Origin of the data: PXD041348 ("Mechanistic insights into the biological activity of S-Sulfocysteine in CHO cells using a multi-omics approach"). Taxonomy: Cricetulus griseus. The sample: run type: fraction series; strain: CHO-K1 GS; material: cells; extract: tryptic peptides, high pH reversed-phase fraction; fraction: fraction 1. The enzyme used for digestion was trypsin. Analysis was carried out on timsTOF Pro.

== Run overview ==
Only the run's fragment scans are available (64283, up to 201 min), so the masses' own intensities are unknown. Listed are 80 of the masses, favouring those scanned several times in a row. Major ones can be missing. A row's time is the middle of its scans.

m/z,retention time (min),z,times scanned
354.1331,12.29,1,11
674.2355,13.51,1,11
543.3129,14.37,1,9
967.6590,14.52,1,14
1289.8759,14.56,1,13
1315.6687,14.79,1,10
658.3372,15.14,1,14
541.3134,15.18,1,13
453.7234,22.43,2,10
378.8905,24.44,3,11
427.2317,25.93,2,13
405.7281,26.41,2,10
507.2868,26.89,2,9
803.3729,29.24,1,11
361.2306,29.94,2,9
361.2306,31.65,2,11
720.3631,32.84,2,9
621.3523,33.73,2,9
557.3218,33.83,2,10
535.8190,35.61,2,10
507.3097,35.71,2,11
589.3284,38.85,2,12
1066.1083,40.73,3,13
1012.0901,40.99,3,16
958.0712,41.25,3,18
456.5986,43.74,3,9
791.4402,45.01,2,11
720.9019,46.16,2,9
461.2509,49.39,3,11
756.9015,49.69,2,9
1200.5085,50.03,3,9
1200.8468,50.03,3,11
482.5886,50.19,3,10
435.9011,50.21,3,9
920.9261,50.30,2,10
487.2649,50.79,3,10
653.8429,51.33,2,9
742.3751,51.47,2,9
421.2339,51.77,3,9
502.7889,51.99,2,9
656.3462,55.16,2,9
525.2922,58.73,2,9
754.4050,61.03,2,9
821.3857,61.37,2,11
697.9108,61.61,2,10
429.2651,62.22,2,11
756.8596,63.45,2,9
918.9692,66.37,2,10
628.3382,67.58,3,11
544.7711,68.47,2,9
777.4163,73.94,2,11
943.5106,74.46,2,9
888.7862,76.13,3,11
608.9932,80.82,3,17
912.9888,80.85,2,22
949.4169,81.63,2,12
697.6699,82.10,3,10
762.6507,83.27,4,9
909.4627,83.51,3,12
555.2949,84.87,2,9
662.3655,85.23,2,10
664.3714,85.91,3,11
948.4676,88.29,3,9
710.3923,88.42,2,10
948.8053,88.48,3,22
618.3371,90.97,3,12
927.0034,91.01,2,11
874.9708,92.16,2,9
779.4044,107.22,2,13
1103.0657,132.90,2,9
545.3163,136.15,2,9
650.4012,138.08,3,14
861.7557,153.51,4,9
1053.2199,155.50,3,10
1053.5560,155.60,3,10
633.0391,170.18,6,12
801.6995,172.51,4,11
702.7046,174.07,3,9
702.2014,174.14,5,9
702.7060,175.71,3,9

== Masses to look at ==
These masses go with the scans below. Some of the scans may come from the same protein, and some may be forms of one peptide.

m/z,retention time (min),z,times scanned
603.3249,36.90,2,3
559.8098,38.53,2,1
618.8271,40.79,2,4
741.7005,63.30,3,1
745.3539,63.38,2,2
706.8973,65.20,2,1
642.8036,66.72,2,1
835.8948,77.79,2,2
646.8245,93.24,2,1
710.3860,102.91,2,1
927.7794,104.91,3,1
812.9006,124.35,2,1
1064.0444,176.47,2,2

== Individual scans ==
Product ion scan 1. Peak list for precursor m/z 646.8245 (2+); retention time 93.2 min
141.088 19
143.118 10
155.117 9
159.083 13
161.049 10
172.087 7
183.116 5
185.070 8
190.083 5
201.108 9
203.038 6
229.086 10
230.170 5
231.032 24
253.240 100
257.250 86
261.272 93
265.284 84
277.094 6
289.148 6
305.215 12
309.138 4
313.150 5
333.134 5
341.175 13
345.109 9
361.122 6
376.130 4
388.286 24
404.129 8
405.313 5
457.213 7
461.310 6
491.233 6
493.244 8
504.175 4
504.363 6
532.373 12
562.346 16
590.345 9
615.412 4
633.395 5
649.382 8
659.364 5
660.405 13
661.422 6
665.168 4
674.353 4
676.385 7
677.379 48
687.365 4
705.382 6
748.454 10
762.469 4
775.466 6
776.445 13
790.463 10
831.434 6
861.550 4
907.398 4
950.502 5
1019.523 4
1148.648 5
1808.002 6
Candidates: unidentified

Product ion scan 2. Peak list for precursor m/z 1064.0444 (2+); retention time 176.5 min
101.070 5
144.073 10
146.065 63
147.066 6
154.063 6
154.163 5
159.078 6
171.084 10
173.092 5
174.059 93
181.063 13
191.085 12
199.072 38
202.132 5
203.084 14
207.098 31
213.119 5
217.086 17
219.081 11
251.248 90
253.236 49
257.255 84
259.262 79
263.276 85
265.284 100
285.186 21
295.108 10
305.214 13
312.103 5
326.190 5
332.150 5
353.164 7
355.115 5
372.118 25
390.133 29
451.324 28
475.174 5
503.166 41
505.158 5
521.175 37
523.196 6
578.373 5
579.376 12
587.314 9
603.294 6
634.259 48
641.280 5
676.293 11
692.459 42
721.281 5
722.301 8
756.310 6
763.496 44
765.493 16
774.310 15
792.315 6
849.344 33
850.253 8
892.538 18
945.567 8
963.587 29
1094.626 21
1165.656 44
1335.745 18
Candidates:
  [Acetyl]-MESMLSAGIAMAEALQK[TMTpro]: confident
Fragment matches: 101.070 -> imm Q | 146.065 -> a1 | 174.059 -> b1 | 191.085 -> internal-SM-CO | 203.084 -> internal-AM | 219.081 -> internal-SM | 305.214 -> tag ion | 372.118 -> b3-H2O | 390.133 -> b3 | 451.324 -> y1 | 503.166 -> b4-H2O | 521.175 -> b4 | 579.376 -> y2 | 634.259 -> b5 | 692.459 -> y3 | 721.281 -> b6 | 763.496 -> y4 | 774.310 -> b7-H2O | 792.315 -> b7 | 849.344 -> b8 | 892.538 -> y5 | 945.567 -> y6-H2O | 963.587 -> y6 | 1094.626 -> y7 | 1165.656 -> y8 | 1335.745 -> y10

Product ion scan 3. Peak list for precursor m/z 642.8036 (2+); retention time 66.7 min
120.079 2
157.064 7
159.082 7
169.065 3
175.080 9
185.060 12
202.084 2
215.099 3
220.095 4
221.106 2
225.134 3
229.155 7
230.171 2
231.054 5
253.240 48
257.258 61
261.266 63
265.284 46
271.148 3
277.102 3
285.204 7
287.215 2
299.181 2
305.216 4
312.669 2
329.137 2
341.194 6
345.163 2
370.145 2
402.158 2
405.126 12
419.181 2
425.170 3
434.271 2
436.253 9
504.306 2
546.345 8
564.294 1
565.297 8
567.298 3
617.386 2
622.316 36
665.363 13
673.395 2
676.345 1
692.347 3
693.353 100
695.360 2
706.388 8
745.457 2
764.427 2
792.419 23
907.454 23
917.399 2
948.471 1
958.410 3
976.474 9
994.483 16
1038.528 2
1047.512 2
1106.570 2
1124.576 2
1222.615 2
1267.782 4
Candidates:
  [TMTpro]-MEGAVDSASN: confident
Fragment matches: 202.084 -> y2-H2O | 220.095 -> y2 | 305.216 -> tag ion | 436.253 -> b1 | 565.297 -> b2 | 622.316 -> b3 | 665.363 -> a4 | 693.353 -> b4 | 764.427 -> a5 | 792.419 -> b5 | 907.454 -> b6 | 976.474 -> b7-H2O | 994.483 -> b7 | 1047.512 -> b8-H2O

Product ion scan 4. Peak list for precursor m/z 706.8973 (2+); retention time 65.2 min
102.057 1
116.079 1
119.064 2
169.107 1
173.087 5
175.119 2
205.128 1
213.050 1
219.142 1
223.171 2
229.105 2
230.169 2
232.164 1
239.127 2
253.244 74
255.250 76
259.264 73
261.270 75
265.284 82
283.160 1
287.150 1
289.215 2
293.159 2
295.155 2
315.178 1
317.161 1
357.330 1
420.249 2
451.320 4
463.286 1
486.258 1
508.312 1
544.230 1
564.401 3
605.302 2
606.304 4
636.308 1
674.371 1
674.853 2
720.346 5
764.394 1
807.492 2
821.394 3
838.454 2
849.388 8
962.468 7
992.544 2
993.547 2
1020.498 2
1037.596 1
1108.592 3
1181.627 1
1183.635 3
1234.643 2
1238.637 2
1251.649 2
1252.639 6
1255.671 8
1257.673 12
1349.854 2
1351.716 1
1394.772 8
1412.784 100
Candidates:
  [TMTpro]-DADNELK[TMTpro]: probable
Fragment matches: 420.249 -> b1 | 451.320 -> y1 | 463.286 -> a2 | 564.401 -> y2 | 606.304 -> b3 | 720.346 -> b4 | 807.492 -> y4 | 821.394 -> a5 | 849.388 -> b5 | 962.468 -> b6 | 993.547 -> y6 | 1412.784 -> p

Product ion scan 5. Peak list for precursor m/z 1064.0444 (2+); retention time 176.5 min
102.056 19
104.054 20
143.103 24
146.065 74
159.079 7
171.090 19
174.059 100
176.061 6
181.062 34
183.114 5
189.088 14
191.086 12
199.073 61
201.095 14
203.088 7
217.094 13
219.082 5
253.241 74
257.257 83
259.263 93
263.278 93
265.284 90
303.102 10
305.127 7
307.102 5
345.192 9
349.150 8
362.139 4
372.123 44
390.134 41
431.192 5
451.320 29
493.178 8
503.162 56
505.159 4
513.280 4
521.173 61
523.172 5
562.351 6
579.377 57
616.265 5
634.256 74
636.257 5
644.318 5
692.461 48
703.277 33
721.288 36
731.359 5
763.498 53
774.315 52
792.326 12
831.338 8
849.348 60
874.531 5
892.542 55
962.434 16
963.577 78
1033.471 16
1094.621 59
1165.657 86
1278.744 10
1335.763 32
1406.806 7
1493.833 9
The same precursor as scan 2 and at about the same time. Recurring here: scan 2's y2, y3, y4, y5, y6, y7, y8 and y10.
Candidates:
  [Acetyl]-MESMLSAGIAMAEALQK[TMTpro]: confident
Fragment matches: 102.056 -> imm E | 104.054 -> imm M | 146.065 -> a1 | 174.059 -> b1 | 191.086 -> internal-SM-CO | 219.082 -> internal-SM | 303.102 -> b2 | 362.139 -> a3 | 372.123 -> b3-H2O | 390.134 -> b3 | 451.320 -> y1 | 493.178 -> a4 | 503.162 -> b4-H2O | 521.173 -> b4 | 562.351 -> y2-NH3 | 579.377 -> y2 | 634.256 -> b5 | 692.461 -> y3 | 703.277 -> b6-H2O | 721.288 -> b6 | 763.498 -> y4 | 774.315 -> b7-H2O | 792.326 -> b7 | 831.338 -> b8-H2O | 849.348 -> b8 | 874.531 -> y5-H2O | 892.542 -> y5 | 962.434 -> b9 | 963.577 -> y6 | 1033.471 -> b10 | 1094.621 -> y7 | 1165.657 -> y8 | 1278.744 -> y9 | 1335.763 -> y10 | 1406.806 -> y11 | 1493.833 -> y12

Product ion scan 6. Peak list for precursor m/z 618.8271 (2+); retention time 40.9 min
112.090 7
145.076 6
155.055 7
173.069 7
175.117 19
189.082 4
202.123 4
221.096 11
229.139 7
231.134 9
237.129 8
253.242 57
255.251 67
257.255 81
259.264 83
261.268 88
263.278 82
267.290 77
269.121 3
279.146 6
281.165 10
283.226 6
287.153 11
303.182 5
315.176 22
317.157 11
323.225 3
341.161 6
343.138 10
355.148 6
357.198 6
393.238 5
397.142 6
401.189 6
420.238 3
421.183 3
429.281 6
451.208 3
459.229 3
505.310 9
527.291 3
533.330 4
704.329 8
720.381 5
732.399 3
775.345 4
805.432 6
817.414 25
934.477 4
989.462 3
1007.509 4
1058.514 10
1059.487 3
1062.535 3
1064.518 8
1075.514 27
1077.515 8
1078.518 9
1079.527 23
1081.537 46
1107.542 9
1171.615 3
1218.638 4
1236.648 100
Candidates:
  [TMTpro]-DLTGNEQR: probable
Fragment matches: 175.117 -> y1 | 303.182 -> y2 | 420.238 -> b1 | 533.330 -> b2 | 704.329 -> y6 | 805.432 -> b5 | 817.414 -> y7 | 934.477 -> b6 | 1062.535 -> b7 | 1236.648 -> p

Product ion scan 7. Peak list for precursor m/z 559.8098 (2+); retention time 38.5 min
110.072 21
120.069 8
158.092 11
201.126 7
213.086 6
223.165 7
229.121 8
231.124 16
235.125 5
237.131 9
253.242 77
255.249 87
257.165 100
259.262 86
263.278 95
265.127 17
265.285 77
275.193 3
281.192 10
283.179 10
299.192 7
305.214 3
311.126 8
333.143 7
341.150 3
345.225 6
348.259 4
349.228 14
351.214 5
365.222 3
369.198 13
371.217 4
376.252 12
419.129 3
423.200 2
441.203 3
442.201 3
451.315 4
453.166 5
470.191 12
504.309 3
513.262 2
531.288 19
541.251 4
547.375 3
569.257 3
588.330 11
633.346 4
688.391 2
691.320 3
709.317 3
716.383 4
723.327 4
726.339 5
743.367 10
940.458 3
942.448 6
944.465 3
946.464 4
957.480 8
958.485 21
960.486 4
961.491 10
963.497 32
Candidates: none found

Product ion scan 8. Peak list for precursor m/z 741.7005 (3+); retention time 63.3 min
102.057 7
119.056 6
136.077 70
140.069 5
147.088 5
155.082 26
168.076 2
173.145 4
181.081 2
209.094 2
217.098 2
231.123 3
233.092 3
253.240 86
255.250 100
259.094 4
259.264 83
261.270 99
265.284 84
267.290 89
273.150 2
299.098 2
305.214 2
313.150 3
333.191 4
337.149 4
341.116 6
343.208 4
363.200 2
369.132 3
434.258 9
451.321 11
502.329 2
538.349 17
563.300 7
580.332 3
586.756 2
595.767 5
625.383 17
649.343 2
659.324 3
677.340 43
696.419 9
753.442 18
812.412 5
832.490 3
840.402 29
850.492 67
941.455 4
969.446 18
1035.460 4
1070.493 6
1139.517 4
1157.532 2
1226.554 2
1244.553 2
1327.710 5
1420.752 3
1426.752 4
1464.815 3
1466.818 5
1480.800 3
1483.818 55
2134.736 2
Candidates:
  [TMTpro]-EENYETSSEPGASSK[TMTpro]: confident
Fragment matches: 136.077 -> imm Y | 305.214 -> tag ion | 313.150 -> internal-PGAS | 434.258 -> b1 | 451.321 -> y1 | 538.349 -> y2 | 563.300 -> b2 | 625.383 -> y3 | 649.343 -> a3 | 659.324 -> b3-H2O | 677.340 -> b3 | 696.419 -> y4 | 753.442 -> y5 | 812.412 -> a4 | 832.490 -> y6-H2O | 840.402 -> b4 | 850.492 -> y6 | 941.455 -> a5 | 969.446 -> b5 | 1070.493 -> b6 | 1139.517 -> b7-H2O | 1157.532 -> b7 | 1226.554 -> b8-H2O | 1244.553 -> b8

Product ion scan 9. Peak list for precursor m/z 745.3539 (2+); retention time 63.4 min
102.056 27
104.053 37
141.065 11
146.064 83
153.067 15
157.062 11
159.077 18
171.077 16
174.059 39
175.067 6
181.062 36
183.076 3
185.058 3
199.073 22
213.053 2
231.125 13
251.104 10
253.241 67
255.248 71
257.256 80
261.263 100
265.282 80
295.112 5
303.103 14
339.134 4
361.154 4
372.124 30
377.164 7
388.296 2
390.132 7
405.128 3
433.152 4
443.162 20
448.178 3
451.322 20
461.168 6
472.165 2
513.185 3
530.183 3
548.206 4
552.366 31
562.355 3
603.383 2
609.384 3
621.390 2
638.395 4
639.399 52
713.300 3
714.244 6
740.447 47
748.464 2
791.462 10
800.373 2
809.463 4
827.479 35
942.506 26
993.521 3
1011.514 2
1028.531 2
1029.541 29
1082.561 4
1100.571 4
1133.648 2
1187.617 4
Candidates:
  [Acetyl]-MESASDSTSTK[TMTpro]: confident
Fragment matches: 102.056 -> imm E | 104.053 -> imm M | 141.065 -> internal-SA-H2O | 146.064 -> a1 | 159.077 -> internal-SA | 174.059 -> b1 | 303.103 -> b2 | 372.124 -> b3-H2O | 377.164 -> internal-STST | 390.132 -> b3 | 443.162 -> b4-H2O | 451.322 -> y1 | 461.168 -> b4 | 530.183 -> b5-H2O | 548.206 -> b5 | 552.366 -> y2 | 621.390 -> y3-H2O | 639.399 -> y3 | 740.447 -> y4 | 809.463 -> y5-H2O | 827.479 -> y5 | 942.506 -> y6 | 1011.514 -> y7-H2O | 1029.541 -> y7 | 1082.561 -> y8-H2O | 1100.571 -> y8 | 1187.617 -> y9

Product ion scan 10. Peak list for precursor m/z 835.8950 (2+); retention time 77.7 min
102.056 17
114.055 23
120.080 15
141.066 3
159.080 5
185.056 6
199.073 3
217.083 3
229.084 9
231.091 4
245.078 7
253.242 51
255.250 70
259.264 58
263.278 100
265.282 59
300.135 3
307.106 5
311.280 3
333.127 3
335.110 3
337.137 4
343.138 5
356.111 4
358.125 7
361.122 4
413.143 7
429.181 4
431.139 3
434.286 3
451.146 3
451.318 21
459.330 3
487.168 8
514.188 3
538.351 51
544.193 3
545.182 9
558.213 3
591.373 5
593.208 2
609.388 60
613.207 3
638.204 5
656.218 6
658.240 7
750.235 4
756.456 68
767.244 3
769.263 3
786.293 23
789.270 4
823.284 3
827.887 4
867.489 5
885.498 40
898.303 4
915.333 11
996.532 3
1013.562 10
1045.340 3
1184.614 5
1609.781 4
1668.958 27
Candidates:
  [Acetyl]-ADEEGNQEFASK[TMTpro]: confident
Fragment matches: 102.056 -> imm E | 114.055 -> b1 | 120.080 -> imm F | 217.083 -> internal-DE-CO | 229.084 -> b2 | 245.078 -> internal-DE | 358.125 -> b3 | 431.139 -> internal-DEEG | 434.286 -> y1-NH3 | 451.318 -> y1 | 487.168 -> b4 | 538.351 -> y2 | 544.193 -> b5 | 591.373 -> y3-H2O | 609.388 -> y3 | 658.240 -> b6 | 756.456 -> y4 | 769.263 -> b7-NH3 | 786.293 -> b7 | 867.489 -> y5-H2O | 885.498 -> y5 | 898.303 -> b8-NH3 | 915.333 -> b8 | 996.532 -> y6-NH3 | 1013.562 -> y6 | 1184.614 -> y8

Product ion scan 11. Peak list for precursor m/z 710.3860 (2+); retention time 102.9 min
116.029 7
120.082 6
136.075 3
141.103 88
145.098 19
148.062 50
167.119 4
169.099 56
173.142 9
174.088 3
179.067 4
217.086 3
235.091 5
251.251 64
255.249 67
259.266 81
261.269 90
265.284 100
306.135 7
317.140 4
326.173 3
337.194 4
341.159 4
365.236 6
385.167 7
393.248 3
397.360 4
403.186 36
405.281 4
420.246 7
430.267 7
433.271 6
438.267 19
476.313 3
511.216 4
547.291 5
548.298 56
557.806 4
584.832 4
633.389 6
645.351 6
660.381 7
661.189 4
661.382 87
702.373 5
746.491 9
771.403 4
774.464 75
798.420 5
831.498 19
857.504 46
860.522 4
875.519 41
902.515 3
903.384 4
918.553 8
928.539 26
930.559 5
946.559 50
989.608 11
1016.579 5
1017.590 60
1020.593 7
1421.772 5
Candidates:
  [TMTpro]-QDLLTAAPASE: confident
Fragment matches: 141.103 -> internal-AP-CO | 148.062 -> y1 | 169.099 -> internal-AP | 217.086 -> y2-H2O | 235.091 -> y2 | 306.135 -> y3 | 385.167 -> y4-H2O | 403.186 -> y4 | 405.281 -> a1 | 433.271 -> b1 | 548.298 -> b2 | 633.389 -> a3 | 661.382 -> b3 | 774.464 -> b4 | 857.504 -> b5-H2O | 875.519 -> b5 | 918.553 -> a6 | 928.539 -> b6-H2O | 946.559 -> b6 | 1017.590 -> b7

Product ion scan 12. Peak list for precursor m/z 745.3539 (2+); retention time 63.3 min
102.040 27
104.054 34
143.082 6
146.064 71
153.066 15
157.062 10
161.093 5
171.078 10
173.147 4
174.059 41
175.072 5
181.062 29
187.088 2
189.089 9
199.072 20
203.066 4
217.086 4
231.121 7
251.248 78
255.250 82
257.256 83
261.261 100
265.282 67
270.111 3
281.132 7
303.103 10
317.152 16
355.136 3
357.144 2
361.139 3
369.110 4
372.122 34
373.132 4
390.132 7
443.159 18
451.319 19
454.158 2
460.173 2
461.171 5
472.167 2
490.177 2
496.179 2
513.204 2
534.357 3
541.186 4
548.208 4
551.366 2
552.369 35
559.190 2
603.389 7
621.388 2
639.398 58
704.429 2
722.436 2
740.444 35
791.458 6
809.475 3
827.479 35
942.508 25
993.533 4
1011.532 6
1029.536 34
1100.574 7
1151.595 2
Same precursor as scan 9 and at about the same time. The peaks in common include scan 9's y1, y2, y3, y4, y5, y6, y7 and y8.
Candidates:
  [Acetyl]-MESASDSTSTK[TMTpro]: confident
Fragment matches: 104.054 -> imm M | 146.064 -> a1 | 161.093 -> internal-ST-CO | 171.078 -> internal-ST-H2O | 174.059 -> b1 | 175.072 -> internal-SD-CO | 189.089 -> internal-ST | 203.066 -> internal-SD | 303.103 -> b2 | 372.122 -> b3-H2O | 390.132 -> b3 | 443.159 -> b4-H2O | 451.319 -> y1 | 461.171 -> b4 | 534.357 -> y2-H2O | 548.208 -> b5 | 552.369 -> y2 | 621.388 -> y3-H2O | 639.398 -> y3 | 722.436 -> y4-H2O | 740.444 -> y4 | 809.475 -> y5-H2O | 827.479 -> y5 | 942.508 -> y6 | 1011.532 -> y7-H2O | 1029.536 -> y7 | 1100.574 -> y8

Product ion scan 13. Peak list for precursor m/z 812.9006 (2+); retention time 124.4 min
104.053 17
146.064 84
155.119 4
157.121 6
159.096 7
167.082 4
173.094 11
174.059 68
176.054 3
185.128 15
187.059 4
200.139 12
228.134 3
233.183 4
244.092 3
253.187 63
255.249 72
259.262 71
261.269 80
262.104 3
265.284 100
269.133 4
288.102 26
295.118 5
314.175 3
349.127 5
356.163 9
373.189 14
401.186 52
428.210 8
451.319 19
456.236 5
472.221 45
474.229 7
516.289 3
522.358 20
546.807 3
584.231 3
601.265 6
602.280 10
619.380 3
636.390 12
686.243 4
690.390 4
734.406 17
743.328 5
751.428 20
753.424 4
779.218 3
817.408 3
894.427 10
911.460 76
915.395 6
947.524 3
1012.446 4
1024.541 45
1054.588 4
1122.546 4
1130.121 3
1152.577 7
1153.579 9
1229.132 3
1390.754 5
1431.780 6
Candidates:
  [Acetyl]-MNLAEIC[Carbamidomethyl]DNAK[TMTpro]: confident
Fragment matches: 104.053 -> imm M | 146.064 -> a1 | 174.059 -> b1 | 185.128 -> internal-LA | 200.139 -> internal-NL-CO | 228.134 -> internal-NL | 288.102 -> b2 | 373.189 -> a3 | 401.186 -> b3 | 451.319 -> y1 | 456.236 -> y5 2+ | 472.221 -> b4 | 522.358 -> y2 | 584.231 -> b5-NH3 | 601.265 -> b5 | 619.380 -> y3-NH3 | 734.406 -> y4-NH3 | 751.428 -> y4 | 894.427 -> y5-NH3 | 911.460 -> y5 | 1024.541 -> y6 | 1153.579 -> y7

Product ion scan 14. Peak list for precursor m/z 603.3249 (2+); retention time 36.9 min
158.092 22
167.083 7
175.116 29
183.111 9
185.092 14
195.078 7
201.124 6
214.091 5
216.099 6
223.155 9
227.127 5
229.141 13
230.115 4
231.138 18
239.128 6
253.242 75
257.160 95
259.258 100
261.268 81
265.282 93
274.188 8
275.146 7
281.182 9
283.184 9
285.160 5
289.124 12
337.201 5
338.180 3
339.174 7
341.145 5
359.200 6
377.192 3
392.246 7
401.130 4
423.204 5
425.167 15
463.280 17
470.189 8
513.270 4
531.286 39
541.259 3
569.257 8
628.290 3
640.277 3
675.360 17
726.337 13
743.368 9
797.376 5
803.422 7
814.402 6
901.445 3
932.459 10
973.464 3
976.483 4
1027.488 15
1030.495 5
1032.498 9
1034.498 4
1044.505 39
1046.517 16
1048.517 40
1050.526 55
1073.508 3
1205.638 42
Candidates:
  [TMTpro]-SAPDQEVR: confident
Fragment matches: 158.092 -> y1-NH3 | 175.116 -> y1 | 257.160 -> y2-NH3 | 274.188 -> y2 | 341.145 -> internal-PDQ | 392.246 -> b1 | 463.280 -> b2 | 470.189 -> internal-PDQE | 513.270 -> y4-H2O | 531.286 -> y4 | 569.257 -> internal-PDQEV | 675.360 -> b4 | 726.337 -> y6-NH3 | 743.368 -> y6 | 797.376 -> y7-NH3 | 803.422 -> b5 | 814.402 -> y7 | 932.459 -> b6 | 1205.638 -> p

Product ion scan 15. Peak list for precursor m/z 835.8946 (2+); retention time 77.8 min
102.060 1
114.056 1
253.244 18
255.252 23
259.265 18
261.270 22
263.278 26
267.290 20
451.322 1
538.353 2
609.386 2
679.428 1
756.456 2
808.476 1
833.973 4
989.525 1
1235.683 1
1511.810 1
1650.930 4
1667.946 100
Same precursor as scan 10 and at about the same time. Shared peaks include that scan's b1, y1, y2, y3 and y4.
Candidates:
  [Acetyl]-ADEEGNQEFASK[TMTpro]: probable
Fragment matches: 114.056 -> b1 | 451.322 -> y1 | 538.353 -> y2 | 609.386 -> y3 | 756.456 -> y4
Probable co-eluting peptide: [TMTpro]-QGEQLEVEK[TMTpro]/2 at m/z 834.47, with 679.428 -> y3 | 808.476 -> y4 | 989.525 -> b6 | 1235.683 -> y8

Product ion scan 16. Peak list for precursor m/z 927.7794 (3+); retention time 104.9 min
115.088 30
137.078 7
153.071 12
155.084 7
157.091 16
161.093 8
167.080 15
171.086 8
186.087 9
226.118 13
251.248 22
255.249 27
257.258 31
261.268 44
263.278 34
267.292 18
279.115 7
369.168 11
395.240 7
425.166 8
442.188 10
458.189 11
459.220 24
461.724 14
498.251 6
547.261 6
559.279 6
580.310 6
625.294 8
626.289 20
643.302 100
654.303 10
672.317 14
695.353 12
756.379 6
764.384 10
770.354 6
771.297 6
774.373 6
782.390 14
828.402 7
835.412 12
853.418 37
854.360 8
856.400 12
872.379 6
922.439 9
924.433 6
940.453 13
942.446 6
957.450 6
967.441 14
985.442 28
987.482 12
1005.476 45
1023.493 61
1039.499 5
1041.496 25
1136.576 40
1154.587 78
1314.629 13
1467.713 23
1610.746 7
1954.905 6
Candidates:
  [TMTpro]-STSDSASTLPDTPGTSDTLPSPQTN: probable
Fragment matches: 226.118 -> internal-PQ | 442.188 -> y4-NH3 | 458.189 -> internal-PGTSD | 459.220 -> y4 | 625.294 -> y6-H2O | 626.289 -> y6-NH3 | 643.302 -> y6 | 695.353 -> b4 | 756.379 -> y7 | 764.384 -> b5-H2O | 782.390 -> b5 | 835.412 -> b6-H2O | 853.418 -> b6 | 922.439 -> b7-H2O | 940.453 -> b7 | 1023.493 -> b8-H2O | 1041.496 -> b8 | 1136.576 -> b9-H2O | 1154.587 -> b9 | 1314.629 -> y13 | 1467.713 -> b12 | 1610.746 -> y16-NH3

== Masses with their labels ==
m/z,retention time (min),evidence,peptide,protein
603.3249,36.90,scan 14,[TMTpro]-SAPDQEVR,Arl3
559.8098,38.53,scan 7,unassigned,-
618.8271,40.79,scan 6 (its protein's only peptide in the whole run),[TMTpro]-DLTGNEQR,P2X purinoceptor 7 (G3H241) (rests on one peptide)
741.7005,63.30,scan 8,[TMTpro]-EENYETSSEPGASSK[TMTpro],Swi5-dependent recombination DNA repair protein 1 homolog (A0A8C2M753)
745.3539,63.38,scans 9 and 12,[Acetyl]-MESASDSTSTK[TMTpro],Swi5-dependent recombination DNA repair protein 1 homolog (A0A8C2M753)
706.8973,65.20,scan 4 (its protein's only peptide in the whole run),[TMTpro]-DADNELK[TMTpro],Cnnm4 (rests on one peptide)
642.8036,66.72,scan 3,[TMTpro]-MEGAVDSASN,Swi5-dependent recombination DNA repair protein 1 homolog (A0A8C2M753)
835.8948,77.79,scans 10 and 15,[Acetyl]-ADEEGNQEFASK[TMTpro],Swi5-dependent recombination DNA repair protein 1 homolog (A0A8C2M753)
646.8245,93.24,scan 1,unassigned,-
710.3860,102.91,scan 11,[TMTpro]-QDLLTAAPASE,Arl3
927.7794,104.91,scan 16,[TMTpro]-STSDSASTLPDTPGTSDTLPSPQTN,Swi5-dependent recombination DNA repair protein 1 homolog (A0A8C2M753)
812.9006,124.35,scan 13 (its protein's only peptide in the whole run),[Acetyl]-MNLAEIC[Carbamidomethyl]DNAK[TMTpro],Katnal1 (rests on one peptide)
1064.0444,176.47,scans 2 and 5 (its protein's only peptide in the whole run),[Acetyl]-MESMLSAGIAMAEALQK[TMTpro],G6pc3 (rests on one peptide)

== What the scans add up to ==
- Scans 3, 8, 9, 10, 12, 15 and 16: 5 peptides of Swi5-dependent recombination DNA repair protein 1 homolog (LOC100755061, A0A8C2M753). These scans cover residues 2-34, 152-176 and 213-227 of its 375 residues.
- Scans 11 and 14: 2 peptides of ADP-ribosylation factor-like protein 3 (Arl3, G3I757). These scans cover residues 12-19 and 128-138 of its 182 residues.